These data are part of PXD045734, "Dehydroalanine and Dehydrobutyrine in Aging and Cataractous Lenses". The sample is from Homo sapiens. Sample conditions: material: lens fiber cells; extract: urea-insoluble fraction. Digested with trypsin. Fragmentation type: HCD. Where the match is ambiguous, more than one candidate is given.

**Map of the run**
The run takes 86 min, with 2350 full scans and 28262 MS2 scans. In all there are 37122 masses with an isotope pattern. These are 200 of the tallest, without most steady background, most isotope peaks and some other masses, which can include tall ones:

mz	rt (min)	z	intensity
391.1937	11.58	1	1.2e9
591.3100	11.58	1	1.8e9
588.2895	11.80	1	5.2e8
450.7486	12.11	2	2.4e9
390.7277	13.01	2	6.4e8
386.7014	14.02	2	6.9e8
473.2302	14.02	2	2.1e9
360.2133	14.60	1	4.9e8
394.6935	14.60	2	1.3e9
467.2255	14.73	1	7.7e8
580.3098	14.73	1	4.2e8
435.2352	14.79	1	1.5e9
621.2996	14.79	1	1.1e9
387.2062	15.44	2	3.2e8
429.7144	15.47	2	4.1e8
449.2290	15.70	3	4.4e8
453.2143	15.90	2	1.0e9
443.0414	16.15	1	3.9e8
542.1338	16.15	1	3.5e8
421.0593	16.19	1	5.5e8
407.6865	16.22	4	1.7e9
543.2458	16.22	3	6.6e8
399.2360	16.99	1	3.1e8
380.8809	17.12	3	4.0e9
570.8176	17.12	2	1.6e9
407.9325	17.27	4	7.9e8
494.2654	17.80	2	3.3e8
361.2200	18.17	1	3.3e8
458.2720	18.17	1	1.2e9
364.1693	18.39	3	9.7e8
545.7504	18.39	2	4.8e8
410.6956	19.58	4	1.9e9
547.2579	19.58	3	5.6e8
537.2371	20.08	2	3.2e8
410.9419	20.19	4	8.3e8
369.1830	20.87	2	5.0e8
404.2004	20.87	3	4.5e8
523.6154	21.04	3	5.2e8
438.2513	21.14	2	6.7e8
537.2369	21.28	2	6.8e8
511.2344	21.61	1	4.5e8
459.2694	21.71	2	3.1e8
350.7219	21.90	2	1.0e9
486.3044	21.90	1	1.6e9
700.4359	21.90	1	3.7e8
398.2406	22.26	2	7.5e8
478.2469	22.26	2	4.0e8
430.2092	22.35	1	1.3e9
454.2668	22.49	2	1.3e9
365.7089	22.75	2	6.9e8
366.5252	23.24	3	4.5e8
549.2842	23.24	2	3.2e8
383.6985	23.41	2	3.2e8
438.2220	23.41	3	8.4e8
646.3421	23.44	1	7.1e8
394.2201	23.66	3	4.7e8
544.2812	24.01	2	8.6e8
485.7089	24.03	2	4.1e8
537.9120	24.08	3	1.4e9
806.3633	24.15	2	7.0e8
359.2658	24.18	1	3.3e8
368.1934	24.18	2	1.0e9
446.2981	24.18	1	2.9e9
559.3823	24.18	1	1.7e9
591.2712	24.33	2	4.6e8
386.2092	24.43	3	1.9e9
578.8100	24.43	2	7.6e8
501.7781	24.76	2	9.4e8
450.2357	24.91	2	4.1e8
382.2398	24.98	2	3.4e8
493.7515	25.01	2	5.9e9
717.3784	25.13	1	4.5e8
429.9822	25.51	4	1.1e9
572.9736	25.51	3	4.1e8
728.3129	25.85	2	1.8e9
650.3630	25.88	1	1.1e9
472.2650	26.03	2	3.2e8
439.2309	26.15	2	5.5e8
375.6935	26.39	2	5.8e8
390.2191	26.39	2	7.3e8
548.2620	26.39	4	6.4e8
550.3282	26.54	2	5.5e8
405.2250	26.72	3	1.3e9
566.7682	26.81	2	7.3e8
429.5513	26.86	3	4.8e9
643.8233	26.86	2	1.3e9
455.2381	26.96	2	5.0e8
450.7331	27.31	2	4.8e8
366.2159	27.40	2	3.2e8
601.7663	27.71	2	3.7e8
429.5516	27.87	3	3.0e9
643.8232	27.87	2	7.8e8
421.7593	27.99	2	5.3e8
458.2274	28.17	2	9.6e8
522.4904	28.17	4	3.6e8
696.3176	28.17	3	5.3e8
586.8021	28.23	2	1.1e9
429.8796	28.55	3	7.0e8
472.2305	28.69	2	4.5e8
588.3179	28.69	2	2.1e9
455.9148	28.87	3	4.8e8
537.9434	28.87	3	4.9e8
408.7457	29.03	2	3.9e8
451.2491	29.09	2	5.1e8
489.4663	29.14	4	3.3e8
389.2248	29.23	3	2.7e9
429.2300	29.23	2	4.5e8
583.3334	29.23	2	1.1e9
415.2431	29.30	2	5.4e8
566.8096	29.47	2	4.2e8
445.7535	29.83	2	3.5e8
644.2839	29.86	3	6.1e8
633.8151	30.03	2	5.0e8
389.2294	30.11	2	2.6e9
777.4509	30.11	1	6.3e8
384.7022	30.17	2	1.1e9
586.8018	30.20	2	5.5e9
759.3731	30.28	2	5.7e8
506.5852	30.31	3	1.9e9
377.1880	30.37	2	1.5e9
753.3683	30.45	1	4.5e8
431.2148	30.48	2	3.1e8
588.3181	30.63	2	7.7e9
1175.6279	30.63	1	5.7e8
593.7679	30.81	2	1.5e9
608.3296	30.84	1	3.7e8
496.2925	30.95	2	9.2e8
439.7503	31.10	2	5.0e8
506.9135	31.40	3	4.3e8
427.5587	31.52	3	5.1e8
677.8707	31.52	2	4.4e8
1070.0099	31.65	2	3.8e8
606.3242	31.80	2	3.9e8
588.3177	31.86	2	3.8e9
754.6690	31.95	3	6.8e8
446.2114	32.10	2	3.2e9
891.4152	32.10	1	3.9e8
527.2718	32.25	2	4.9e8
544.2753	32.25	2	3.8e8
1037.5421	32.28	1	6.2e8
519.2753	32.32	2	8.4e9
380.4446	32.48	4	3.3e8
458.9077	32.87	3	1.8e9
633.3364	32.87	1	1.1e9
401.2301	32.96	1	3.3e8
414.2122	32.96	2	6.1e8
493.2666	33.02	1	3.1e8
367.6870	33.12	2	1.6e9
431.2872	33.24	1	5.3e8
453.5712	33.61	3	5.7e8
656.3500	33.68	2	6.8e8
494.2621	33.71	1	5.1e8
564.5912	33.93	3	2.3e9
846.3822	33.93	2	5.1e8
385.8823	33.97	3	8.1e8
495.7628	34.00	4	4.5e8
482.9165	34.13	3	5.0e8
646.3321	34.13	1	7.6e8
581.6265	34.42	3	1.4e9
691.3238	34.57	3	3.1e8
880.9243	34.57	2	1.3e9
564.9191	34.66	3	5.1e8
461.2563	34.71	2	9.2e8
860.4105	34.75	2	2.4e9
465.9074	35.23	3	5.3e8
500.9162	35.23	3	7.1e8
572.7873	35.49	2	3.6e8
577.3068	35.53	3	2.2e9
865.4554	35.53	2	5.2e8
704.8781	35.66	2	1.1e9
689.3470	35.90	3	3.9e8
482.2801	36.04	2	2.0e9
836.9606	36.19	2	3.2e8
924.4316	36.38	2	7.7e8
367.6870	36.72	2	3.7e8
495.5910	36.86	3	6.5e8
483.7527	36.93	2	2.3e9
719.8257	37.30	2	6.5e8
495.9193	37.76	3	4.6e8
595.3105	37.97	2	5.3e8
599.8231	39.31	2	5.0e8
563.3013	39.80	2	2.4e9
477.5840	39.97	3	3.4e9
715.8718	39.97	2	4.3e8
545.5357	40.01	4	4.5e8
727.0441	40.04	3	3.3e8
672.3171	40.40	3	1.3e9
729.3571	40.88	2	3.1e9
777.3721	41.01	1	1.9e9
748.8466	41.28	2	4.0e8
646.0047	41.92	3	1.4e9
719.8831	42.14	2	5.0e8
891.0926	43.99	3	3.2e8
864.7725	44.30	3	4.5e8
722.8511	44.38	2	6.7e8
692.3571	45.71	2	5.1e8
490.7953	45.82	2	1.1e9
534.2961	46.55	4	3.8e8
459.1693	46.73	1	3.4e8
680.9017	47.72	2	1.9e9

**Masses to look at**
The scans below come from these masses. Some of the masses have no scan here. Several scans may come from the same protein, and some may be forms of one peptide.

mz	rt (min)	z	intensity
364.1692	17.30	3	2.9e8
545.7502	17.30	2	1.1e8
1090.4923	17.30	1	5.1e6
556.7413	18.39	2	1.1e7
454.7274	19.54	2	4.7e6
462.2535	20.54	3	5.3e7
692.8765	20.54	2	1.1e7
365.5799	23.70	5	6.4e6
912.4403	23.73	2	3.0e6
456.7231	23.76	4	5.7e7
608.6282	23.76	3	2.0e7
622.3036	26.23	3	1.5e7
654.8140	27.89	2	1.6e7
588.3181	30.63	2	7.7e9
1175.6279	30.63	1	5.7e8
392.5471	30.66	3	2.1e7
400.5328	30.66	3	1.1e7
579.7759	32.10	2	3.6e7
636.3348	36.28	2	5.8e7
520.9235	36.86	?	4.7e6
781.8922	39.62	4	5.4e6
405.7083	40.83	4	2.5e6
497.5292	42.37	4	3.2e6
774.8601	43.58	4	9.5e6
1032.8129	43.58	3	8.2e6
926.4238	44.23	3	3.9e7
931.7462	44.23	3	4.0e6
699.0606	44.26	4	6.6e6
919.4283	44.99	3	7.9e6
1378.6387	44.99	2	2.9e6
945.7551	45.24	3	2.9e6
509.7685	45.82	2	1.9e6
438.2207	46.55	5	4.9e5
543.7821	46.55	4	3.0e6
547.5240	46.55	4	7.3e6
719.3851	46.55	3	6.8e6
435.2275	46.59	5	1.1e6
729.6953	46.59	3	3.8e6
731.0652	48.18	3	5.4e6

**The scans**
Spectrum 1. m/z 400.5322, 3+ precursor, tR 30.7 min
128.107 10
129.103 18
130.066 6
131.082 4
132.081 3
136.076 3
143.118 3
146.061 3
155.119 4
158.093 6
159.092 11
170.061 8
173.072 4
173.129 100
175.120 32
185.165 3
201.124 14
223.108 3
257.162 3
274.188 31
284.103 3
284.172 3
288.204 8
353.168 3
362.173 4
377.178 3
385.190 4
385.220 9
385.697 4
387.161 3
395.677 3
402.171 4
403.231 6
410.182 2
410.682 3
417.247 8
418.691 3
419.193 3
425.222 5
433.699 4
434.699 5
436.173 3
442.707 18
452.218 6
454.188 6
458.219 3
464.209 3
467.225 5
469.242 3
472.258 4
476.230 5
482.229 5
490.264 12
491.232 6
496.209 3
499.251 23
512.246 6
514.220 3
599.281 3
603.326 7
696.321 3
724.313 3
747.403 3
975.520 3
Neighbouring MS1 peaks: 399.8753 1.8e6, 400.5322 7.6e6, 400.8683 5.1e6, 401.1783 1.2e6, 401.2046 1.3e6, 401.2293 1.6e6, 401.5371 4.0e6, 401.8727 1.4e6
Marked peaks: none made
First choice: no reliable match

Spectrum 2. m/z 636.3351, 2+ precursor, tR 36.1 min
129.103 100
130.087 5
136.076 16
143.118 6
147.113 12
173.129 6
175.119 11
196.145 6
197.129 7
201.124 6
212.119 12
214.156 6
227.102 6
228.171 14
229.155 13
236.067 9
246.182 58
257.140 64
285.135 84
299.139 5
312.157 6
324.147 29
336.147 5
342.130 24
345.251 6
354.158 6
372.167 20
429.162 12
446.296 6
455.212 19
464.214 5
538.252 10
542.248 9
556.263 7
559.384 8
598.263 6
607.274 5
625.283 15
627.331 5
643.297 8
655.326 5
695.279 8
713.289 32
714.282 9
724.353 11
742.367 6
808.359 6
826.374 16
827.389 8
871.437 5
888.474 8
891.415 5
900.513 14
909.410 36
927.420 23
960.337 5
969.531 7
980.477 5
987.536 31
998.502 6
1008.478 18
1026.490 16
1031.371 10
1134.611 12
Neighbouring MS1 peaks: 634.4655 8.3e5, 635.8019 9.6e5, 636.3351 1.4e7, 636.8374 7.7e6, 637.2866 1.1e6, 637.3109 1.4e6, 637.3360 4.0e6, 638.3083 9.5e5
Marked peaks: y2 +KV 246.182, y3 +V 345.251, y4 +T 446.296, y5 +L 559.384, y8 +PED 900.513, y9 +S 987.536, y10 +F 1134.611, b2 +HF 285.135, b3 +S 372.167, b5 +PE 598.263, b6 +D 713.289, b7 +L 826.374, b8 +T 927.420, b8²⁺ 464.214, b9 +V 1026.490, y2-H2O 228.171, y2-NH3 229.155, y9-H2O 969.531, b3-H2O 354.158, b6-H2O 695.279, b7-H2O 808.359, b8-H2O 909.410, b8-H2O²⁺ 455.212, b9-H2O 1008.478, a2 257.140, a9 998.502, p-H2O²⁺ 627.331, int(TV-CO) 173.129, int(TV) 201.124, int(PE) 227.102, int(PED) 342.130, int(SPED) 429.162, int(PEDLT) 556.263, int(PEDLTV) 655.326
First choice: HFSPEDLTVKV (0.99)
Protein: Alpha-crystallin A chain (CRYAA, P02489)

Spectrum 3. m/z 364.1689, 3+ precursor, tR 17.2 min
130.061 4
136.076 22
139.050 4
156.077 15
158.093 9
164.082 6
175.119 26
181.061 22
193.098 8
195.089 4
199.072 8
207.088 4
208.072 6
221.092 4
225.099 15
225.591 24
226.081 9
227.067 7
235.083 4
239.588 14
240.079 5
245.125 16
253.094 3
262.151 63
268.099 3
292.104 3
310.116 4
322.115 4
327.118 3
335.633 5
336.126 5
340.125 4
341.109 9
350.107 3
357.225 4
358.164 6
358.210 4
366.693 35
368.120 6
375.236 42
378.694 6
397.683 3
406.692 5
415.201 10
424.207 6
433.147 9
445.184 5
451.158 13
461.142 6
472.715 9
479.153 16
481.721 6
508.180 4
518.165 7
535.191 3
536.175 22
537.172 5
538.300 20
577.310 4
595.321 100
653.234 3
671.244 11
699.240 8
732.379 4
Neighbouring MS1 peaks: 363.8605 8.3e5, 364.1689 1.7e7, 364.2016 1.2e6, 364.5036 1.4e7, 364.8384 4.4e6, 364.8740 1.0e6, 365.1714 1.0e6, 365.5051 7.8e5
Marked peaks: y1 +R 175.119, y2 +S 262.151, y3 +I 375.236, y4 +Y 538.300, y5 +G 595.321, y6 +H 732.379, y6²⁺ 366.693, y7²⁺ +D 424.207, y8²⁺ +D 481.721, y1-NH3 158.093, y2-NH3 245.125, y3-H2O 357.225, y3-NH3 358.210, y5-H2O 577.310, y7-H2O²⁺ 415.201, y8-H2O²⁺ 472.715, b2-H2O 226.081, b2-NH3 227.067, b3-H2O 341.109, b4-NH3 479.153, b4-H2O²⁺ 239.588, b4-NH3²⁺ 240.079, b5-H2O 535.191, b5-NH3 536.175, b5-H2O²⁺ 268.099, b6-NH3 699.240, p-H2O³⁺ 358.164, int(GY-CO) 193.098, int(HG) 195.089, int(GY) 221.092, int(DH-CO) 225.099, int(DH) 253.094, int(DHG) 310.116, int(DDH) 368.120, Y immonium 136.076
First choice: QDDHGYISR (0.99)
Protein: Alpha-crystallin A chain (CRYAA, P02489)

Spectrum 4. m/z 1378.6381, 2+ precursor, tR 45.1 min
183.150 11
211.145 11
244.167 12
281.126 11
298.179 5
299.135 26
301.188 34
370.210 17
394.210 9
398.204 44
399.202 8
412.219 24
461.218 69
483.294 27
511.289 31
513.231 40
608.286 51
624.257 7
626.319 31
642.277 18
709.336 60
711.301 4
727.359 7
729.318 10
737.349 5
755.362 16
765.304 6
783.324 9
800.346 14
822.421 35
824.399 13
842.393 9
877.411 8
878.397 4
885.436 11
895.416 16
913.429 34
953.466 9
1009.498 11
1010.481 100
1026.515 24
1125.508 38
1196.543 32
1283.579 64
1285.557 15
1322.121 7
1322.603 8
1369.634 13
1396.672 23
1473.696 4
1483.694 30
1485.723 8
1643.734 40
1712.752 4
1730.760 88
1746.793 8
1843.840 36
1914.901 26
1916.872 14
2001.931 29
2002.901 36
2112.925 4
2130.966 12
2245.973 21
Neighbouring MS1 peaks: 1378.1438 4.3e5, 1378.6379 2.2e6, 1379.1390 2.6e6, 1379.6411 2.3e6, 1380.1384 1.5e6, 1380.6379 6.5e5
Marked peaks: y2 +PK 244.167, y3 +G 301.188, y4 +C(+57.02) 461.218, y5 +F 608.286, y6 +T 709.336, y7 +L 822.421, y8 +M 953.466, y9 +G 1010.481, y10 +D 1125.508, y11 +A 1196.543, y12 +S 1283.579, y13 +L 1396.672, y14 +S 1483.694, y15 +C(+57.02) 1643.734, y16 +S 1730.760, y17 +L 1843.840, y18 +A 1914.901, y19 +S 2001.931, y20 +Q(+0.98) 2130.966, y21 +D 2245.973, b2 +LP 211.145, b3 +S 298.179, b4 +N 412.219, b5 +V 511.289, b6 +D 626.319, b7 +Q(+0.98) 755.362, b8 +S 842.393, b9 +A 913.429, b10 +L 1026.515, b14 1473.696, b17 +SAD 1746.793, y16-H2O 1712.752, y20-H2O 2112.925, b4-H2O 394.210, b7-H2O 737.349, b9-H2O 895.416, b10-NH3 1009.498, b19-H2O 1916.872, a2 183.150, a5 483.294, a9 885.436, p-H2O²⁺ 1369.634, int(PSN-H2O) 281.126, int(PSN) 299.135, int(PSNV) 398.204, int(PSNVD) 513.231, int(PSNVDQ(+0.98)) 642.277
First choice: LPSNVDQ(+0.98)SALSC(+57.02)SLSADGMLTFC(+57.02)GPK (0.98)
Protein: Alpha-crystallin A chain (CRYAA, P02489)

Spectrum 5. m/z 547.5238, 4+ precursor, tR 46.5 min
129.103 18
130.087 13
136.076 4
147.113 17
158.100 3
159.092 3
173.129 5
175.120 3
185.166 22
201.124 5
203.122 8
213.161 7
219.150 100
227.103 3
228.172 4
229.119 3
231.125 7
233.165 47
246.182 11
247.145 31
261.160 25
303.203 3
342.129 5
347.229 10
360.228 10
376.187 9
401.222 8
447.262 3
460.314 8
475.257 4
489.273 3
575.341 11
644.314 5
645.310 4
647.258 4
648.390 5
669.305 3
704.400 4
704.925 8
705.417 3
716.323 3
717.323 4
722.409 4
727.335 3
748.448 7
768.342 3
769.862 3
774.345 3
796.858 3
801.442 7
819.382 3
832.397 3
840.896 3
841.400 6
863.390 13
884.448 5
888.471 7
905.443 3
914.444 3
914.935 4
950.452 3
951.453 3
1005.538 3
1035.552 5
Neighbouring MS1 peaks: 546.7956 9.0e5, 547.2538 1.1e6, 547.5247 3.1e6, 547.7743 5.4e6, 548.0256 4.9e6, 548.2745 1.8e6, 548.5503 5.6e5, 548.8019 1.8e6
Marked peaks: y1 +K 147.113, y2 +V 246.182, y3 +T 347.229, y4 +L 460.314, y5 +D 575.341, y7 +PE 801.442, y7²⁺ 401.222, y8 +S 888.471, y14²⁺ 840.896, b2 +FV 247.145, b3 +I 360.228, y1-H2O 129.103, y1-NH3 130.087, y2-H2O 228.172, a2 219.150, int(TV-CO) 173.129, int(VI-CO) 185.166, int(TV) 201.124, int(VI) 213.161, int(PE) 227.103, int(DL) 229.119, int(IF-CO) 233.165, int(IF) 261.160, int(PED) 342.129, y14²⁺ M+1 841.400
First choice: FVIFLDVKHFSPEDLTVK and an iron(III) ion in place of three protons (+52.911 Da), position not fixed by the fragments (0.90)
Protein: Alpha-crystallin A chain (CRYAA, P02489)

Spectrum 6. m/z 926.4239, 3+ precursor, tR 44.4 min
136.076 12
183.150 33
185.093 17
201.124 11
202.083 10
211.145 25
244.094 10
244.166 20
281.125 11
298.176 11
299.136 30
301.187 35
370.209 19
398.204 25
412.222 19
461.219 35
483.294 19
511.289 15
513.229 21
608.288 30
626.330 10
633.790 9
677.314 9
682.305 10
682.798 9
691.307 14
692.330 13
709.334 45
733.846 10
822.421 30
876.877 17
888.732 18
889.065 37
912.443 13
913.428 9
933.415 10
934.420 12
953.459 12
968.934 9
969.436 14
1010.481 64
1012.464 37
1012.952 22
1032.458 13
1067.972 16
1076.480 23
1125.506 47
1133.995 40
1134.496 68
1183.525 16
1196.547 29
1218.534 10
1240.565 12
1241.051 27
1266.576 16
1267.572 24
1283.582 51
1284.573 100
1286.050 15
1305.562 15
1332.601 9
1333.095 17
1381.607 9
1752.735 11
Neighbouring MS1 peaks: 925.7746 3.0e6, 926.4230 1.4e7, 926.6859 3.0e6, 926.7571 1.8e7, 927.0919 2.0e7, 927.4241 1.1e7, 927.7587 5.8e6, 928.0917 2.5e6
Marked peaks: none made
First choice: unassigned

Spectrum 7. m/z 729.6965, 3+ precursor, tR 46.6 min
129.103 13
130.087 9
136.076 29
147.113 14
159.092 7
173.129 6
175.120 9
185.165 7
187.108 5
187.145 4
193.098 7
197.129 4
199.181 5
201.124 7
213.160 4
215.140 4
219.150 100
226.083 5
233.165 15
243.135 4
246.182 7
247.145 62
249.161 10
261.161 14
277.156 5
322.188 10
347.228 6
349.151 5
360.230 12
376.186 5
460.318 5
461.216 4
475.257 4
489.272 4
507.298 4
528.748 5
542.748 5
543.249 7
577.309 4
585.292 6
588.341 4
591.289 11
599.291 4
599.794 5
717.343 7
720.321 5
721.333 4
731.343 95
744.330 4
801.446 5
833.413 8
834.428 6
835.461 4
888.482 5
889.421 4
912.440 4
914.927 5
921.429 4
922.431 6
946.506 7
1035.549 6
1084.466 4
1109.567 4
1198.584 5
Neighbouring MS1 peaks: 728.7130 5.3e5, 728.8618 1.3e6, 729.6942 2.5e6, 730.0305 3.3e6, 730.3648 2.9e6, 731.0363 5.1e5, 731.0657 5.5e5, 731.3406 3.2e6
The same neutral mass as scan 5, in a different charge state and at about the same time. The peaks in common include that scan's b2, b3, y1, y2, y3, y4, y7 and y8.
Marked peaks: y1 +K 147.113, y2 +V 246.182, y3 +T 347.228, y4 +L 460.318, y7 +PED 801.446, y8 +S 888.482, y9 +F 1035.549, b2 +FV 247.145, b3 +I 360.230, b4 +F 507.298, y1-H2O 129.103, y1-NH3 130.087, a2 219.150
First choice: FVIFLDVKHFSPEDLTVK plus an iron(III) ion in place of three protons (+52.911 Da), site not determined (0.90)
Protein: Alpha-crystallin A chain (CRYAA, P02489)

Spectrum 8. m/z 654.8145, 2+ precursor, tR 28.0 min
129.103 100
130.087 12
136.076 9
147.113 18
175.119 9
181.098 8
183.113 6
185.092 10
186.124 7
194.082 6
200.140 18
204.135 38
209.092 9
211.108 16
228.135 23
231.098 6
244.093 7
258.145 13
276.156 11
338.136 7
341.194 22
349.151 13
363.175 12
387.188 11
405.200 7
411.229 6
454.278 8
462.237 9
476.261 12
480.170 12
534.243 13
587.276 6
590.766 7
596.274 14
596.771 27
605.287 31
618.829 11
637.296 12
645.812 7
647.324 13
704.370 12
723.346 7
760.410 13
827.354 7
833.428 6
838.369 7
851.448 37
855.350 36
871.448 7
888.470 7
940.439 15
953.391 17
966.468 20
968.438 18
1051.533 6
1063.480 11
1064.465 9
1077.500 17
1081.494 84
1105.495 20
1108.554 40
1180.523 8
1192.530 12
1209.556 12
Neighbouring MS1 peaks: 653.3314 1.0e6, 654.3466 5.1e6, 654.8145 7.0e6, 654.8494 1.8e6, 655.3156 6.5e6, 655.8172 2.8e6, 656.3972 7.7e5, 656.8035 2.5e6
Marked peaks: y1 +K 147.113, y2 +G 204.135, y3 +H 341.194, y4 +I 454.278, y6 +VE(+21.98) 704.370, y7 +F 851.448, y8 +D 966.468, y9 +D 1081.494, y10 +Q 1209.556, b2 +VQ 228.135, b7 855.350, b8 +I 968.438, b9 +H 1105.495, y1-H2O 129.103, y1-NH3 130.087, y2-H2O 186.124, y7-H2O 833.428, y9-H2O 1063.480, y9-NH3 1064.465, y10-NH3 1192.530, y10-H2O²⁺ 596.274, y10-NH3²⁺ 596.771, b2-NH3 211.108, a2 200.140, a7 827.354, a8 940.439, a9 1077.500, p-H2O²⁺ 645.812, int(QD) 244.093
First choice: VQDDFVEIHGK + a sodium ion in place of a proton (+21.982 Da) (site open) (0.90)
Protein: Alpha-crystallin A chain (CRYAA, P02489)

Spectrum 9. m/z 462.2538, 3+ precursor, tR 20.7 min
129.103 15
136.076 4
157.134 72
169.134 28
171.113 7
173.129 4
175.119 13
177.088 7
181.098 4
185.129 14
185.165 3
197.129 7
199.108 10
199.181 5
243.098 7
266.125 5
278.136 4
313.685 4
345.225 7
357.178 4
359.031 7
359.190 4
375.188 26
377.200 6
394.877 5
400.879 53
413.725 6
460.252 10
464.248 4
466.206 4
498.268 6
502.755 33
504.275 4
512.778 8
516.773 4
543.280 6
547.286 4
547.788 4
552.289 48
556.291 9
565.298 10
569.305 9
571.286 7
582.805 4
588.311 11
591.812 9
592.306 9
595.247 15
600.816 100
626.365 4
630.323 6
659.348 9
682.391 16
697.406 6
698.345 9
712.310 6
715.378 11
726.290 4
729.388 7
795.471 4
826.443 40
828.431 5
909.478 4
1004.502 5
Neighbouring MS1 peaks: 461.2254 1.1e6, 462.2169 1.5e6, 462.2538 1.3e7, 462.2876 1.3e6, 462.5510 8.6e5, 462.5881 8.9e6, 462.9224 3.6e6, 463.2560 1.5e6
Marked peaks: y2 +SA 177.088, y3 +T 278.136, y4 +P 375.188, y9 1004.502, y9²⁺ 502.755, y10²⁺ +V 552.289, y11²⁺ +P 600.816, y11³⁺ 400.879, b2 +AI 185.129, y4-H2O 357.178, y10-H2O²⁺ 543.280, y11-H2O²⁺ 591.812, y11-NH3²⁺ 592.306, a2 157.134, int(PV-CO) 169.134, int(PT-CO) 171.113, int(PT-H2O) 181.098, int(PV) 197.129, int(PT) 199.108, int(PVSRE) 569.305, int(PVSREE) 698.345
First choice: AIPVSREEKPTSA (0.99)
Protein: Alpha-crystallin A chain (CRYAA, P02489)

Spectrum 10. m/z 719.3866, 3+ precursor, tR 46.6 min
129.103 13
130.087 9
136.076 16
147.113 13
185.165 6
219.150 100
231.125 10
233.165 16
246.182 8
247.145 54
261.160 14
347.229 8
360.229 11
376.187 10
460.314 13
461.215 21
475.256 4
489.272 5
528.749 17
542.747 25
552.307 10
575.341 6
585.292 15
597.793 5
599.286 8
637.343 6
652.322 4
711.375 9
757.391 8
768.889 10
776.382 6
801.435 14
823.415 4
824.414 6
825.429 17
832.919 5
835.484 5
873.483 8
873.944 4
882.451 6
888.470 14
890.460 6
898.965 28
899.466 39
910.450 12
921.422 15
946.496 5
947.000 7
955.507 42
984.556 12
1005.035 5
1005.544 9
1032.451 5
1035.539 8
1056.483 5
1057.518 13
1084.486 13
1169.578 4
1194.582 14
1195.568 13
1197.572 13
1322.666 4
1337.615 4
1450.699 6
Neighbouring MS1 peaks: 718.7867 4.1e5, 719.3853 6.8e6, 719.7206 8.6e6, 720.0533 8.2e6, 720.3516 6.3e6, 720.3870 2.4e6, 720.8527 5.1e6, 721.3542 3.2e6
Marked peaks: none made
First choice: unidentified

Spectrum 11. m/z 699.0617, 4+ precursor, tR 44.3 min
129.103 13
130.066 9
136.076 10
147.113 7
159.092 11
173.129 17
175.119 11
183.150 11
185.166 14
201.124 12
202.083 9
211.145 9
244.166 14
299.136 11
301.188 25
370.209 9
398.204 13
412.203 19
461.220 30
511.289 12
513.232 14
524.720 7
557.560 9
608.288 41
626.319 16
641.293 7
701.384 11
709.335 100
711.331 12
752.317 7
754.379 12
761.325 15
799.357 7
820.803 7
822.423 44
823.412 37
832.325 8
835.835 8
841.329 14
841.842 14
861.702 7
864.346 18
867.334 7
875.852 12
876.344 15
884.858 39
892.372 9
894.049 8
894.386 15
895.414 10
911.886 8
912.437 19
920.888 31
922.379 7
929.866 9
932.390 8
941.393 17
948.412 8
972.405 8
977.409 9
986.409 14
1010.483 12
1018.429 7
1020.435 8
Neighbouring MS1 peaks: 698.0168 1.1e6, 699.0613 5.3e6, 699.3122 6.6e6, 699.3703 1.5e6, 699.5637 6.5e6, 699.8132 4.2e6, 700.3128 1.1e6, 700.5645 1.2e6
Relative to scan 4, this peptide measures about 36.96 Da heavier. Shared peaks include that scan's b6, y2, y3, y4, y5, y6, y7 and y9.
Marked peaks: y1 +K 147.113, y2 +P 244.166, y3 +G 301.188, y4 +C(+57.02) 461.220, y5 +F 608.288, y6 +T 709.335, y7 +L 822.423, y9 +GM 1010.483, y14²⁺ 761.325, y16²⁺ +SC(+57.02) 884.858, y17²⁺ +L 941.393, y19²⁺ +SA 1020.435, b2 +LP 211.145, b5 +SNV 511.289, b6 +D 626.319, b7 +Q 754.379, b9 +SA 912.437, y1-H2O 129.103, y14-H2O²⁺ 752.317, y16-H2O²⁺ 875.852, y16-NH3²⁺ 876.344, y17-H2O²⁺ 932.390, b9-NH3 895.414, a2 183.150, int(LS-CO) 173.129, int(LS) 201.124, int(SN) 202.083, int(PSN) 299.136, int(PSNV) 398.204, int(PSNVD) 513.232, int(PSNVDQ) 641.293
First choice: LPSNVDQSALSC(+57.02)SLSADGMLTFC(+57.02)GPK plus a calcium ion in place of two protons (+37.947 Da), site not determined (0.90)
Protein: Alpha-crystallin A chain (CRYAA, P02489)

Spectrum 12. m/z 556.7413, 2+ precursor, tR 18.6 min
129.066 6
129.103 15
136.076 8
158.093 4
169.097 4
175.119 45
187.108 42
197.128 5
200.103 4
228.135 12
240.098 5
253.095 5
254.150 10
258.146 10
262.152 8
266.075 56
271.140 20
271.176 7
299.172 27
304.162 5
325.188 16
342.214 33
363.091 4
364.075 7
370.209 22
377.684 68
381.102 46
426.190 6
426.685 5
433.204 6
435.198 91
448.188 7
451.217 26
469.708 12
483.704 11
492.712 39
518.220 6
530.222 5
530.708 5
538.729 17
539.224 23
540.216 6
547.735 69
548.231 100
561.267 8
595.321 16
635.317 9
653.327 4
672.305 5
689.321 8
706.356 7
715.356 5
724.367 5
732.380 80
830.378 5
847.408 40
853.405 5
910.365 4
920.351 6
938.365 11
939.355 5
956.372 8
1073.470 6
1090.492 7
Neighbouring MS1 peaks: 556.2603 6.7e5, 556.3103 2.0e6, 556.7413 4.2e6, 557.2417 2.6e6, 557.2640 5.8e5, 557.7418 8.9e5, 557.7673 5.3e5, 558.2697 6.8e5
Compared with scan 3, this peptide measures about 21.98 Da heavier. The peaks in common include that scan's y1, y2, y5 and y6. Shifted by that mass, divided by the ion's charge: scan 3's y8²⁺ to 492.712.
Marked peaks: y1 +R 175.119, y2 +S 262.152, y5 +GYI 595.321, y6 +H 732.380, y7 +D 847.408, y8²⁺ +D(+21.98) 492.712, b2 +QD(+21.98) 266.075, b3 +D 381.102, b8 938.365, y1-NH3 158.093, y6-NH3 715.356, y7-NH3 830.378, y8-H2O²⁺ 483.704, b3-H2O 363.091, b3-NH3 364.075, b8-H2O 920.351, a8 910.365, p-H2O²⁺ 547.735, p-NH3²⁺ 548.231, int(DH) 253.095, Y immonium 136.076
First choice: QDDHGYISR, carrying a sodium ion in place of a proton (+21.982 Da) at an undetermined site (0.90)
Protein: Alpha-crystallin A chain (CRYAA, P02489)

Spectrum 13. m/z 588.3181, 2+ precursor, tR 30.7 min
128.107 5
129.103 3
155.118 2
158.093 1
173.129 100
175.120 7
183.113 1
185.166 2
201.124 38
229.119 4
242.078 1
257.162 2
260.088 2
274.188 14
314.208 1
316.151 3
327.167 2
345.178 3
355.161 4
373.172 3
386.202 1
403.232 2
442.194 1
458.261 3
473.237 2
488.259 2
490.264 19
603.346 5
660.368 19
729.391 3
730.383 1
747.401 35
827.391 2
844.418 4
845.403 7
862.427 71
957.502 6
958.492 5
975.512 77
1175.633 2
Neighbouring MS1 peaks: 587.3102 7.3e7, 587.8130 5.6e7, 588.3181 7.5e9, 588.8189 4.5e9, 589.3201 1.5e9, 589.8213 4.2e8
Marked peaks: y1 +R 175.120, y2 +V 274.188, y3 +E 403.232, y4 +S 490.264, y5 +I 603.346, y6 +G 660.368, y7 +S 747.401, y8 +D 862.427, y9 +L 975.512, y9²⁺ 488.259, b2 +TV 201.124, b3 +L 314.208, y1-NH3 158.093, y2-NH3 257.162, y3-NH3 386.202, y4-NH3 473.237, y7-H2O 729.391, y8-H2O 844.418, y8-NH3 845.403, y9-H2O 957.502, y9-NH3 958.492, b2-H2O 183.113, a2 173.129, p 1175.633, int(LD) 229.119, int(DSG-H2O) 242.078, int(DSG) 260.088, int(LDS) 316.151, int(SGIS) 345.178, int(LDSG) 373.172
First choice: TVLDSGISEVR (0.99)
Protein: Alpha-crystallin A chain (CRYAA, P02489)

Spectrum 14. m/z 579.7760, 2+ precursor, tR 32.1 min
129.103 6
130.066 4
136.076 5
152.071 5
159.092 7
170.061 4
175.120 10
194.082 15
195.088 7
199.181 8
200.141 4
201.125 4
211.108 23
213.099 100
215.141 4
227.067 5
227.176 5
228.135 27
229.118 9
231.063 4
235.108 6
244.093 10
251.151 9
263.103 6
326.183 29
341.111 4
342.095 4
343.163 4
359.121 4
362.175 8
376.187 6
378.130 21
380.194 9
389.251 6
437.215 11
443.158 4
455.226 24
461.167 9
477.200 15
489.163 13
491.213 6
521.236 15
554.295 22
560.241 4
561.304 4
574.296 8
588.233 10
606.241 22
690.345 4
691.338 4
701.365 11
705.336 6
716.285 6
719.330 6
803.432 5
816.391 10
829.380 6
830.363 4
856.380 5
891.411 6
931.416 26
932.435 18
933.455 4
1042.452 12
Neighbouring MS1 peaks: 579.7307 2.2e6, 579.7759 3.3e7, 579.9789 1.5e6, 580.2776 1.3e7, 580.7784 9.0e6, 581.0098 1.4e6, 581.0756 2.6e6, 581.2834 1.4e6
Against scan 8, the neutral mass is about 150.08 Da lighter. The peaks in common include scan 8's b2. Moved by the same mass: scan 8's y6 to 554.295 (y5 here), y7 to 701.365 (y6 here), y8 to 816.391 (y7 here), y9 to 931.416 (y8 here).
Marked peaks: y2 +HG 213.099, y3 +I 326.183, y4 +E 455.226, y5 +V 554.295, y6 +F 701.365, y7 +D 816.391, y8 +D 931.416, b2 +VQ 228.135, b3 +D 343.163, y2-H2O 195.088, y4-H2O 437.215, y9-NH3 1042.452, y9-H2O²⁺ 521.236, b2-NH3 211.108, b5-NH3 588.233, a2 200.141, int(VE-CO) 201.125, int(VE) 229.118, int(DD) 231.063, int(DF-CO) 235.108, int(QD) 244.093, int(IH) 251.151, int(DF) 263.103, int(QDD) 359.121, int(DFV) 362.175, int(FVE) 376.187, int(DDF) 378.130, int(EIH) 380.194, int(DDFV) 477.200, int(DFVE) 491.213
First choice: VQDDFVEIHG (0.99)
Protein: Alpha-crystallin A chain (CRYAA, P02489)

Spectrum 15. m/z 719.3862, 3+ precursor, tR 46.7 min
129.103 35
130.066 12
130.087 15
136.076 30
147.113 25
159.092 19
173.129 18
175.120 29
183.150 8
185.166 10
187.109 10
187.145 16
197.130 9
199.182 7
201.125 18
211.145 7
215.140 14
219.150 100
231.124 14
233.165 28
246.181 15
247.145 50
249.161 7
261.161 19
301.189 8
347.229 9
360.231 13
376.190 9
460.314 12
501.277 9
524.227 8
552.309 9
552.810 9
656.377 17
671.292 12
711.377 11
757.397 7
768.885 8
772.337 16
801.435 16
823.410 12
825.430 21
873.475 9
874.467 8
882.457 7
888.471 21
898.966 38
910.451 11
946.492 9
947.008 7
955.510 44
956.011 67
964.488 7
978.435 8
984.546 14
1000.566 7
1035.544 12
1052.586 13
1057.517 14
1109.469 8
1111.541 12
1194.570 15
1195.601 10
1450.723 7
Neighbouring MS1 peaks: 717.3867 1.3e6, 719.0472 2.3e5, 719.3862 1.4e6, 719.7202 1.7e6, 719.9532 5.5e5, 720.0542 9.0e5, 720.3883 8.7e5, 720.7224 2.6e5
Against scan 5, this peptide measures about 30.93 Da lighter. Shared peaks include scan 5's b2, b3, y1, y2, y3, y4, y7 and y8. Shifted by that mass, divided by the ion's charge: that scan's y14²⁺ to 825.430.
Marked peaks: y1 +K 147.113, y2 +V 246.181, y3 +T 347.229, y4 +L 460.314, y7 +PED 801.435, y8 +S 888.471, y9 +F 1035.544, y13²⁺ 768.885, y14²⁺ +L 825.430, y15²⁺ +F 898.966, y16²⁺ +I 955.510, b2 +FV 247.145, b3 +I 360.231, b6 +FLD(+21.98) 757.397, b8 +VK 984.546, y1-H2O 129.103, y1-NH3 130.087, y16-H2O²⁺ 946.492, y16-NH3²⁺ 947.008, b9-H2O²⁺ 552.309, a2 219.150, int(TV-CO) 173.129, int(LT-CO) 187.145, int(LT-H2O) 197.130, int(TV) 201.125, int(LT) 215.140, int(IF-CO) 233.165, int(IF) 261.161, b9-H2O²⁺ M+1 552.810, y16²⁺ M+1 956.011
First choice: FVIFLDVKHFSPEDLTVK, carrying a sodium ion in place of a proton (+21.982 Da) at an undetermined site (0.90)
Protein: Alpha-crystallin A chain (CRYAA, P02489)

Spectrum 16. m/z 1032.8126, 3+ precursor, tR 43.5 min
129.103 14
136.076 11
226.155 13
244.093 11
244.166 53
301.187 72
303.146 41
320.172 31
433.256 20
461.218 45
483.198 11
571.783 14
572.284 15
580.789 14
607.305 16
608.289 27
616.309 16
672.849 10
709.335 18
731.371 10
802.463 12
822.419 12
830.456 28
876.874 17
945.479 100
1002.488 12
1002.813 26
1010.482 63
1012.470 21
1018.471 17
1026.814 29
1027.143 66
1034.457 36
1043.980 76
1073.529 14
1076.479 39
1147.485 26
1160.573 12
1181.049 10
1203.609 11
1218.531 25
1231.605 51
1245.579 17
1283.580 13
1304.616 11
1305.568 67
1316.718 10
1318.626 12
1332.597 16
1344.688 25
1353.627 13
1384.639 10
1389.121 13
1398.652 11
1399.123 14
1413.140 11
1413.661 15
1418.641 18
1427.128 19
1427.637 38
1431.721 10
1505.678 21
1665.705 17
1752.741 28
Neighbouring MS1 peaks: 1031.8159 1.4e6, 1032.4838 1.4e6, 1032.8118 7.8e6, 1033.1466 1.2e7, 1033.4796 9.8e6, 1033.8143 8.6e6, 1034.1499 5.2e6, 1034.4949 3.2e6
Relative to scan 11, this peptide measures about 303.20 Da heavier. Shared peaks include that scan's y2, y3, y4, y5, y6, y7 and y9.
Marked peaks: y2 +PK 244.166, y3 +G 301.187, y4 +C(+57.02) 461.218, y5 +F 608.289, y6 +T 709.335, y7 +L 822.419, y9 +GM 1010.482, y10 +D(+21.98) 1147.485, y11 +A 1218.531, y12 +S 1305.568, y13 +L 1418.641, y14 +S 1505.678, y15 +C(+57.02) 1665.705, y16 +S 1752.741, y16²⁺ 876.874, y20²⁺ 1076.479, y25²⁺ 1332.597, y26²⁺ +L 1389.121, b2 +YR 320.172, b3 +L 433.256, b7 830.456, b8 +D 945.479, b9 +Q 1073.529, b10 +S 1160.573, b10²⁺ 580.789, b11 +A 1231.605, b11²⁺ 616.309, b12 +L 1344.688, b12²⁺ 672.849, b13 +S 1431.721, b19²⁺ 1043.980, b26²⁺ 1427.128, y1-H2O 129.103, y2-H2O 226.155, b2-NH3 303.146, b10-H2O²⁺ 571.783, b11-H2O²⁺ 607.305, a7 802.463, a11 1203.609, p-H2O³⁺ 1026.814, p-NH3³⁺ 1027.143, int(DQ) 244.093, Y immonium 136.076, b10-H2O²⁺ M+1 572.284, b26²⁺ M+1 1427.637
First choice: YRLPSNVDQSALSC(+57.02)SLSADGMLTFC(+57.02)GPK plus a sodium ion in place of a proton (+21.982 Da), site not determined (0.90)
Protein: Alpha-crystallin A chain (CRYAA, P02489)

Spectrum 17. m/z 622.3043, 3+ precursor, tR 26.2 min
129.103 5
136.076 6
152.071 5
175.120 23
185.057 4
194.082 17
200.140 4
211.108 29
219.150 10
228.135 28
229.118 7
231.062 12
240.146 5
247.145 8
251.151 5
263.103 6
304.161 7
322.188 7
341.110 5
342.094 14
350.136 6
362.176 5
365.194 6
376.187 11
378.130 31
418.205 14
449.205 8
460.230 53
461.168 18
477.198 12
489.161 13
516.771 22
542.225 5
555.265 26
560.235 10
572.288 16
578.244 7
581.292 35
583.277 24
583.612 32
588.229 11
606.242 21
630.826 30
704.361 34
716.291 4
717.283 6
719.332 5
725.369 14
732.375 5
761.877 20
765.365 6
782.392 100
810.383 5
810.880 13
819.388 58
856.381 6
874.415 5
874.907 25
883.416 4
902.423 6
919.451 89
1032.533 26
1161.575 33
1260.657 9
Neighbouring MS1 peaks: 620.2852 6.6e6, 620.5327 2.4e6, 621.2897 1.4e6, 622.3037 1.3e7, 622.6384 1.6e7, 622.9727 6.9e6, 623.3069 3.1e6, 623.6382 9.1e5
Compared with scan 14, the neutral mass is about 706.35 Da heavier. The peaks in common include scan 14's b2. Shifted by that mass: scan 14's y2 to 919.451 (y7 here), y3 to 1032.533 (y8 here), y4 to 1161.575 (y9 here), y5 to 1260.657 (y10 here).
Marked peaks: y1 +R 175.120, y2 +E 304.161, y3 +N 418.205, y4 +H 555.265, y5 +K(+42.01) 725.369, y6 +G 782.392, y7 +H 919.451, y7²⁺ 460.230, y8 +I 1032.533, y8²⁺ 516.771, y9 +E 1161.575, y9²⁺ 581.292, y10 +V 1260.657, y10²⁺ 630.826, y11²⁺ +F 704.361, y12²⁺ +D 761.877, y13²⁺ +D 819.388, y14²⁺ +Q 883.416, b2 +VQ 228.135, y6-NH3 765.365, y7-NH3 902.423, y9-H2O²⁺ 572.288, y13-H2O²⁺ 810.383, y13-NH3²⁺ 810.880, y14-H2O²⁺ 874.415, y14-NH3²⁺ 874.907, b2-NH3 211.108, b5-NH3 588.229, a2 200.140, int(FV-CO) 219.150, int(VE) 229.118, int(DD) 231.062, int(FV) 247.145, int(IH) 251.151, int(DF) 263.103, int(HGK(+42.01)) 365.194, int(FVE) 376.187, int(DDF) 378.130, int(DDFV) 477.198
First choice: VQDDFVEIHGK(+42.01)HNER (0.90)
Protein: Alpha-crystallin A chain (CRYAA, P02489)

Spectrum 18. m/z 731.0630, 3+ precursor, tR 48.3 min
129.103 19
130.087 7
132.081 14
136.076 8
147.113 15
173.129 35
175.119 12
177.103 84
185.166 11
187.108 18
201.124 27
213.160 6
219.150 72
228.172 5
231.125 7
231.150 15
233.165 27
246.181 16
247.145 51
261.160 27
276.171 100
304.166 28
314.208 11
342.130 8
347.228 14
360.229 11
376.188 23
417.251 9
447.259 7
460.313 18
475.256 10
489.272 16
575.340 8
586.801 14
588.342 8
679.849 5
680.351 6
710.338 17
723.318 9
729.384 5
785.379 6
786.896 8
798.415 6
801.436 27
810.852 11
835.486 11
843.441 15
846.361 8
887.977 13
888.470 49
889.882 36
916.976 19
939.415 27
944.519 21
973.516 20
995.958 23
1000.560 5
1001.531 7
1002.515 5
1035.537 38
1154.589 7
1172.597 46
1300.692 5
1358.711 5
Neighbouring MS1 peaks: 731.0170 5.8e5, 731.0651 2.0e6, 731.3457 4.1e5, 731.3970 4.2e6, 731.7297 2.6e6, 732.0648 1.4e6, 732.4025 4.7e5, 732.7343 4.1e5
Relative to scan 7, this peptide measures about 4.10 Da heavier. Shared peaks include that scan's y1, y2, y3, y4, y7, y8 and y9.
Marked peaks: y1 +K 147.113, y2 +V 246.181, y3 +T 347.228, y4 +L 460.313, y5 +D 575.340, y7 +PE 801.436, y8 +S 888.470, y9 +F 1035.537, y10 +H 1172.597, y10²⁺ 586.801, y11 +K 1300.692, y15²⁺ 887.977, y16²⁺ +I 944.519, b2 +(+57.02)-FV 304.166, b3 +I 417.251, b16²⁺ 973.516, y1-H2O 129.103, y1-NH3 130.087, y2-H2O 228.172, y10-H2O 1154.589, a1 177.103, a2 276.171, int(TV-CO) 173.129, int(VI-CO) 185.166, int(TV) 201.124, int(VI) 213.160, int(IF-CO) 233.165, int(IF) 261.160, int(LTV) 314.208, int(PED) 342.130, int(VIF) 360.229, int(FLD) 376.188, int(FLDV) 475.256, int(IFLD) 489.272
First choice: (+57.02)-FVIFLDVKHFSPEDLTVK (0.55)
Protein: Alpha-crystallin A chain (CRYAA, P02489), if the peptide is right

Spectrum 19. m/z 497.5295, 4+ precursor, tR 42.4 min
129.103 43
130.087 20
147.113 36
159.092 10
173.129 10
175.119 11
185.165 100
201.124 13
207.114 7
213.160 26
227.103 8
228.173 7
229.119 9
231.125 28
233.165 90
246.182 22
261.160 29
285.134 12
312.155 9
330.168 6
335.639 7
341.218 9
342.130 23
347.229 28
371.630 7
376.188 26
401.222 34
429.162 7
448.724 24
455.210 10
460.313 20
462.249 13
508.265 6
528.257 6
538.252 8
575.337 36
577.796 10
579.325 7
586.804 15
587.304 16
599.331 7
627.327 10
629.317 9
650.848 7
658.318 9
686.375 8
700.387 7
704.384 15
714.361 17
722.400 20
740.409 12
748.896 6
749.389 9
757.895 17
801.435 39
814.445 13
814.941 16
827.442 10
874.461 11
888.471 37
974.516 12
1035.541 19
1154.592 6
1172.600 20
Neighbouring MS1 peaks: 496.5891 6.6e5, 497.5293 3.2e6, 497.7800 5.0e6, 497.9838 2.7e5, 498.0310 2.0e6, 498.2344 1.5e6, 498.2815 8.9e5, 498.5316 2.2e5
Relative to scan 15, this peptide measures about 169.05 Da lighter. Shared peaks include scan 15's y1, y2, y3, y4, y7, y8 and y9. Shifted by that mass, divided by the ion's charge: that scan's y15²⁺ to 814.445 (y14²⁺ here).
Marked peaks: y1 +K 147.113, y2 +V 246.182, y3 +T 347.229, y4 +L 460.313, y5 +D 575.337, y6 +E 704.384, y7 +P 801.435, y7²⁺ 401.222, y8 +S 888.471, y9 +F 1035.541, y10 +H 1172.600, y10²⁺ 586.804, y11²⁺ +K 650.848, y12²⁺ +V 700.387, y13²⁺ +D 757.895, y14²⁺ +L 814.445, b2 +VI 213.160, y1-H2O 129.103, y1-NH3 130.087, y2-H2O 228.173, y6-H2O 686.375, y10-H2O 1154.592, y10-H2O²⁺ 577.796, y13-H2O²⁺ 748.896, y13-NH3²⁺ 749.389, a2 185.165, int(TV-CO) 173.129, int(TV) 201.124, int(PE) 227.103, int(LD) 229.119, int(IF-CO) 233.165, int(IF) 261.160, int(HF) 285.134, int(DLT-H2O) 312.155, int(DLT) 330.168, int(PED) 342.130, int(FLD) 376.188, int(SPED) 429.162, y10²⁺ M+1 587.304, y14²⁺ M+1 814.941
First choice: VIFLDVKHFSPEDLTVK (0.99)
Protein: Alpha-crystallin A chain (CRYAA, P02489)

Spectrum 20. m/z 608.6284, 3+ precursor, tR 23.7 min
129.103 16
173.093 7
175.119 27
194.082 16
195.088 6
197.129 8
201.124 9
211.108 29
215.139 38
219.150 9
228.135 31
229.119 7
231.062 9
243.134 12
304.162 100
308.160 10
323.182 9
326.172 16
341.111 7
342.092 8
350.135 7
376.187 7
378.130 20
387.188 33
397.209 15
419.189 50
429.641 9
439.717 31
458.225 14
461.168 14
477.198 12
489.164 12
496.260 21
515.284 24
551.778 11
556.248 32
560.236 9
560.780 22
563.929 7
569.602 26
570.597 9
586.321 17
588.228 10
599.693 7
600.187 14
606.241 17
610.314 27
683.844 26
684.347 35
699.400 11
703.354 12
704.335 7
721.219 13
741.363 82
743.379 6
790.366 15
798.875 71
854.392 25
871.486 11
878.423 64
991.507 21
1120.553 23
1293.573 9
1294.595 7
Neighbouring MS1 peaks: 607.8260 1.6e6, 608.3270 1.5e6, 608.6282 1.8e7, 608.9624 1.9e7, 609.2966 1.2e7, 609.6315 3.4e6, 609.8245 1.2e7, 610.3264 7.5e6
Against scan 17, the neutral mass is about 41.03 Da lighter. Shared peaks include scan 17's b2, y1 and y2. Shifted by that mass, divided by the ion's charge: scan 17's y5 to 684.347, y6 to 741.363, y7 to 878.423, y7²⁺ to 439.717, y8 to 991.507.
Marked peaks: y1 +R 175.119, y2 +E 304.162, y3 +N(+0.98) 419.189, y4 +H 556.248, y5 +K 684.347, y6 +G 741.363, y7 +H 878.423, y7²⁺ 439.717, y8 +I 991.507, y8²⁺ 496.260, y9 +E 1120.553, y9²⁺ 560.780, y10²⁺ +V 610.314, y11²⁺ +F 683.844, y13²⁺ +DD 798.875, b2 +VQ 228.135, b12²⁺ 703.354, y9-H2O²⁺ 551.778, y13-NH3²⁺ 790.366, y14-NH3²⁺ 854.392, b2-NH3 211.108, b5-NH3 588.228, int(HG) 195.088, int(VE-CO) 201.124, int(EI-CO) 215.139, int(VE) 229.119, int(DD) 231.062, int(EI) 243.134, int(HGK) 323.182, int(FVE) 376.187, int(DDF) 378.130, int(DDFV) 477.198
First choice: VQDDFVEIHGKHN(+0.98)ER (0.99)
Protein: Alpha-crystallin A chain (CRYAA, P02489)

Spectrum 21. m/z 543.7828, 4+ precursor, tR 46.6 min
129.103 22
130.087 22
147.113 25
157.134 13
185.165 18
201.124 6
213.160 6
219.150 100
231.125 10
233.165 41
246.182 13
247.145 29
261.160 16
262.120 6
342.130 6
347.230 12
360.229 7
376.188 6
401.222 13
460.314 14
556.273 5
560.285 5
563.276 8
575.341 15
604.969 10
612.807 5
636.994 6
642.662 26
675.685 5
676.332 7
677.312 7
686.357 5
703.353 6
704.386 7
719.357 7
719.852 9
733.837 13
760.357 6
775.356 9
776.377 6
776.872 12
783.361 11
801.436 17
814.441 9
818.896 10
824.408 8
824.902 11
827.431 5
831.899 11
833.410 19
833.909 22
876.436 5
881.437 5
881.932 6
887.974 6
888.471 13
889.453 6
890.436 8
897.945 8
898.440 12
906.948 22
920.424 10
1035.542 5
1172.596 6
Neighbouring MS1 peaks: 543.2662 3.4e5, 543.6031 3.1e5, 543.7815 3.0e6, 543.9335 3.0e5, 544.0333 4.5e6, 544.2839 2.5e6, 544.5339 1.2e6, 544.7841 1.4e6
Compared with scan 5, the neutral mass is about 14.96 Da lighter. The peaks in common include scan 5's y1, y2, y3, y4, y5, y7, y7²⁺ and y8. Moved by the same mass, divided by the ion's charge: scan 5's y14²⁺ to 833.410.
Marked peaks: y1 +K 147.113, y2 +V 246.182, y3 +T 347.230, y4 +L 460.314, y5 +D 575.341, y6 +E 704.386, y7 +P 801.436, y7²⁺ 401.222, y8 +S 888.471, y9 +F 1035.542, y10 +H 1172.596, y13²⁺ +D(+37.95)VK 776.872, y14²⁺ +L 833.410, y15²⁺ +F 906.948, y15³⁺ 604.969, y16³⁺ +I 642.662, y17³⁺ +V 675.685, b2 +FV 247.145, b3 +I 360.229, y1-H2O 129.103, y1-NH3 130.087, y14-H2O²⁺ 824.408, y14-NH3²⁺ 824.902, y15-H2O²⁺ 897.945, y15-NH3²⁺ 898.440, b9-H2O²⁺ 560.285, a2 219.150, int(VI-CO) 185.165, int(TV) 201.124, int(VI) 213.160, int(IF-CO) 233.165, int(IF) 261.160, int(PED) 342.130, y14²⁺ M+1 833.909
First choice: FVIFLDVKHFSPEDLTVK plus a calcium ion in place of two protons (+37.947 Da), site not determined (0.90)
Protein: Alpha-crystallin A chain (CRYAA, P02489)

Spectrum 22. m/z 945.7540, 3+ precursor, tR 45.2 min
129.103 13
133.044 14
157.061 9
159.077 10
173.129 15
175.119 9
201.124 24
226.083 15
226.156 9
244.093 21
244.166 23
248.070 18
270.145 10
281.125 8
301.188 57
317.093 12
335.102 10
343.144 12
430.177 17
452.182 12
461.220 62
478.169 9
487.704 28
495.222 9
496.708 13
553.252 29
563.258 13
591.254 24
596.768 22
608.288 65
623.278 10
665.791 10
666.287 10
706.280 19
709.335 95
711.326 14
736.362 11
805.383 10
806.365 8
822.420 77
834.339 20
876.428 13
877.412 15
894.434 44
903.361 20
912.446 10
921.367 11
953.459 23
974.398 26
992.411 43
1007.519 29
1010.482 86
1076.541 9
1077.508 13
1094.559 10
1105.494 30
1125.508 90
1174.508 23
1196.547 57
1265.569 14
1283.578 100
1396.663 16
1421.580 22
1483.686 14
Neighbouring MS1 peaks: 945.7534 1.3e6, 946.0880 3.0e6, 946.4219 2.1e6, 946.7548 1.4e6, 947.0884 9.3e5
Compared with scan 11, this peptide measures about 42.02 Da heavier. Shared peaks include that scan's y2, y3, y4, y5, y6, y7 and y9.
Marked peaks: y2 +PK 244.166, y3 +G 301.188, y4 +C(+57.02) 461.220, y5 +F 608.288, y6 +T 709.335, y7 +L 822.420, y8 +M 953.459, y9 +G 1010.482, y10 +D 1125.508, y10²⁺ 563.258, y11 +A 1196.547, y12 +S 1283.578, y13 +L 1396.663, y14 +S 1483.686, b5 591.254, b6 +D 706.280, b7 +Q 834.339, b8 +S 921.367, b9 +A 992.411, b10 +L 1105.494, y1-H2O 129.103, y2-H2O 226.156, y12-H2O 1265.569, b7-H3PO4 736.362, b8-H2O 903.361, b9-H3PO4 894.434, b9-H2O 974.398, b10-H3PO4 1007.519, b11-H3PO4 1094.559, b11-H2O 1174.508, b13-H2O 1421.580, int(SA) 159.077, int(LS-CO) 173.129, int(LS) 201.124, int(DQ) 244.093, int(SC(+57.02)) 248.070, int(SC(+57.02)S-H2O) 317.093, int(SC(+57.02)S) 335.102, int(PS(+79.97)NV) 478.169, C(cam) immonium 133.044
First choice: LPS(+79.97)NVDQSALSC(+57.02)SLSADGMLTFC(+57.02)GPK (0.90)
Protein: Alpha-crystallin A chain (CRYAA, P02489)

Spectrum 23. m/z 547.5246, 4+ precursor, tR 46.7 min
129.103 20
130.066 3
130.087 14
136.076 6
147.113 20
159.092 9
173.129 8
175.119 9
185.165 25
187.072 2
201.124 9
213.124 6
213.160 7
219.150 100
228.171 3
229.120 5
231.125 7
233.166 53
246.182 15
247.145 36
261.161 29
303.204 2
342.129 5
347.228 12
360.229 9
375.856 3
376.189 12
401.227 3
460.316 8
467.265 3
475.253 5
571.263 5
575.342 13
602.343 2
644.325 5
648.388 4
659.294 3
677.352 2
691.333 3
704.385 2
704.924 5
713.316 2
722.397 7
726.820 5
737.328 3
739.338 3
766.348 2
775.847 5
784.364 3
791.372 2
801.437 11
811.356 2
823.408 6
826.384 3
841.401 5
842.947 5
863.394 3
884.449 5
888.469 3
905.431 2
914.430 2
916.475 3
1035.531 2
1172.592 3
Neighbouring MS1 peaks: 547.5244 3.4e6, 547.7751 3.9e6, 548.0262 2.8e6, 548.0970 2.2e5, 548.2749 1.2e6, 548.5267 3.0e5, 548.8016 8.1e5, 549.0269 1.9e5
Same neutral mass as scan 7, in a different charge state and at about the same time. The peaks in common include that scan's b3, y1, y2, y3, y4, y7, y8 and y9.
Marked peaks: y1 +K 147.113, y2 +V 246.182, y3 +T 347.228, y4 +L 460.316, y5 +D 575.342, y6 +E 704.385, y7 +P 801.437, y7²⁺ 401.227, y8 +S 888.469, y9 +F 1035.531, y10 +H 1172.592, y15²⁺ 914.430, b2 +FV 247.145, b3 +I 360.229, y1-H2O 129.103, y1-NH3 130.087, y2-H2O 228.171, y13-NH3²⁺ 775.847, y15-H2O²⁺ 905.431, a2 219.150, int(TV-CO) 173.129, int(VI-CO) 185.165, int(TV) 201.124, int(VI) 213.160, int(DL) 229.120, int(IF-CO) 233.166, int(IF) 261.161, int(PED) 342.129
First choice: FVIFLDVKHFSPEDLTVK with an iron(III) ion in place of three protons (+52.911 Da) (unlocalised) (0.90)
Protein: Alpha-crystallin A chain (CRYAA, P02489)

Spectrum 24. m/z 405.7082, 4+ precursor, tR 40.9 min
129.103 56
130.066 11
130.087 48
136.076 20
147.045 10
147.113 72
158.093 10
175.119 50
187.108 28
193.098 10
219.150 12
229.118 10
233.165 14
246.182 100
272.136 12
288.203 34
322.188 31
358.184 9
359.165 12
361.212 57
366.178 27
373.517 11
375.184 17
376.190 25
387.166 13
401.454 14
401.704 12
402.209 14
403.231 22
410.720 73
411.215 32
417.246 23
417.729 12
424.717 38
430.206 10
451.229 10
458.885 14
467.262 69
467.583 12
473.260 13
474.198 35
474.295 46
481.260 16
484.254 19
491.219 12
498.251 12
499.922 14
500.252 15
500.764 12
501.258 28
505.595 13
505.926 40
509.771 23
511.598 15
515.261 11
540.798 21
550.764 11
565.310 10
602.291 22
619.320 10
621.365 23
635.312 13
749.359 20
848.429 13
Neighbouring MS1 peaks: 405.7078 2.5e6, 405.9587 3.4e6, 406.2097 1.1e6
Marked peaks: none made
First choice: unknown

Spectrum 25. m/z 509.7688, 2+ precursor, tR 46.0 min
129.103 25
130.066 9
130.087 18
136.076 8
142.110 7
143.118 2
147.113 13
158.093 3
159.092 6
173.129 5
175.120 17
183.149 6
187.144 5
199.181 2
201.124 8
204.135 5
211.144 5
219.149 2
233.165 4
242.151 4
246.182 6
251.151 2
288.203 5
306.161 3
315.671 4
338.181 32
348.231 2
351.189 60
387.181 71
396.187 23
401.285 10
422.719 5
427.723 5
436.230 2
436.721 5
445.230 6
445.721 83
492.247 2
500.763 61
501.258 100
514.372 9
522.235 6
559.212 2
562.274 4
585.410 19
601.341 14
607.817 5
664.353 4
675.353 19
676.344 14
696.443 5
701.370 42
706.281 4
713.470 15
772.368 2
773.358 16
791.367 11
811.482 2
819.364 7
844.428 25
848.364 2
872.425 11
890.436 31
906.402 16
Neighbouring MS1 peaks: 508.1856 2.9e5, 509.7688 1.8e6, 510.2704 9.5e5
Marked peaks: none made
First choice: not identified

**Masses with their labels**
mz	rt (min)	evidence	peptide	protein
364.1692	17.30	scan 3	QDDHGYISR	CRYAA
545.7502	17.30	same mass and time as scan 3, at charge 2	QDDHGYISR	CRYAA
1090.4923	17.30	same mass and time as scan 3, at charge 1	QDDHGYISR	CRYAA
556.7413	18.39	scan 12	QDDHGYISR, carrying a sodium ion in place of a proton (+21.982 Da) at an undetermined site	CRYAA
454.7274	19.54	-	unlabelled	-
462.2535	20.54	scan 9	AIPVSREEKPTSA	CRYAA
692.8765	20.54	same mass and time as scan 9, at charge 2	AIPVSREEKPTSA	CRYAA
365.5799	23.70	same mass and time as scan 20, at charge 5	VQDDFVEIHGKHN(+0.98)ER	CRYAA
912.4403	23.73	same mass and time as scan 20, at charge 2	VQDDFVEIHGKHN(+0.98)ER	CRYAA
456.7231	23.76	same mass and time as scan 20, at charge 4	VQDDFVEIHGKHN(+0.98)ER	CRYAA
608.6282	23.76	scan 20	VQDDFVEIHGKHN(+0.98)ER	CRYAA
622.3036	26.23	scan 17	VQDDFVEIHGK(+42.01)HNER	CRYAA
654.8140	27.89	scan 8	VQDDFVEIHGK, carrying a sodium ion in place of a proton (+21.982 Da) at an undetermined site	CRYAA
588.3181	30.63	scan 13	TVLDSGISEVR	CRYAA
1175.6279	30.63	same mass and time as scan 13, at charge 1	TVLDSGISEVR	CRYAA
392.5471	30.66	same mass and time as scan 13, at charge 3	TVLDSGISEVR	CRYAA
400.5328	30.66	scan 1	unlabelled	-
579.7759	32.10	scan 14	VQDDFVEIHG	CRYAA
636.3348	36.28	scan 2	HFSPEDLTVKV	CRYAA
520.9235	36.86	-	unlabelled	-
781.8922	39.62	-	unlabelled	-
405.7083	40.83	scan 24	unlabelled	-
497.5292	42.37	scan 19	VIFLDVKHFSPEDLTVK	CRYAA
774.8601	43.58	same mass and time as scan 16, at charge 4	YRLPSNVDQSALSC(+57.02)SLSADGMLTFC(+57.02)GPK and a sodium ion in place of a proton (+21.982 Da), position not fixed by the fragments	CRYAA
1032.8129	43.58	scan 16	YRLPSNVDQSALSC(+57.02)SLSADGMLTFC(+57.02)GPK, carrying a sodium ion in place of a proton (+21.982 Da) at an undetermined site	CRYAA
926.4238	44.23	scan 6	unlabelled	-
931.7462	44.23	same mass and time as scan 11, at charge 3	LPSNVDQSALSC(+57.02)SLSADGMLTFC(+57.02)GPK + a calcium ion in place of two protons (+37.947 Da) (site open)	CRYAA
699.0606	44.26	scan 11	LPSNVDQSALSC(+57.02)SLSADGMLTFC(+57.02)GPK and a calcium ion in place of two protons (+37.947 Da), position not fixed by the fragments	CRYAA
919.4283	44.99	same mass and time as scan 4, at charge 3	LPSNVDQ(+0.98)SALSC(+57.02)SLSADGMLTFC(+57.02)GPK	CRYAA
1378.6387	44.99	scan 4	LPSNVDQ(+0.98)SALSC(+57.02)SLSADGMLTFC(+57.02)GPK	CRYAA
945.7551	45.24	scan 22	LPS(+79.97)NVDQSALSC(+57.02)SLSADGMLTFC(+57.02)GPK	CRYAA
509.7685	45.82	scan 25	unlabelled	-
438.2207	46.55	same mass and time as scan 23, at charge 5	FVIFLDVKHFSPEDLTVK plus an iron(III) ion in place of three protons (+52.911 Da), site not determined	CRYAA
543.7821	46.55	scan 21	FVIFLDVKHFSPEDLTVK with a calcium ion in place of two protons (+37.947 Da); the site is not settled	CRYAA
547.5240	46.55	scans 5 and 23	FVIFLDVKHFSPEDLTVK, carrying an iron(III) ion in place of three protons (+52.911 Da) at an undetermined site	CRYAA
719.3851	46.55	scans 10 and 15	FVIFLDVKHFSPEDLTVK plus a sodium ion in place of a proton (+21.982 Da), site not determined	CRYAA
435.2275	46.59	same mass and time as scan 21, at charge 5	FVIFLDVKHFSPEDLTVK plus a calcium ion in place of two protons (+37.947 Da), site not determined	CRYAA
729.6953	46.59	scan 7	FVIFLDVKHFSPEDLTVK with an iron(III) ion in place of three protons (+52.911 Da); the site is not settled	CRYAA
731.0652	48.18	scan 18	(+57.02)-FVIFLDVKHFSPEDLTVK (uncertain)	CRYAA, if the peptide is right

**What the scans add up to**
- Scans 2, 3, 4, 5, 7, 8, 9, 11, 12, 13, 14, 15, 16, 17, 19, 20, 21, 22 and 23: 11 peptides of Alpha-crystallin A chain (CRYAA, P02489). These scans cover residues 55-65, 71-112, 118-145 and 158-170 of its 173 residues. Scan 18 may belong here too.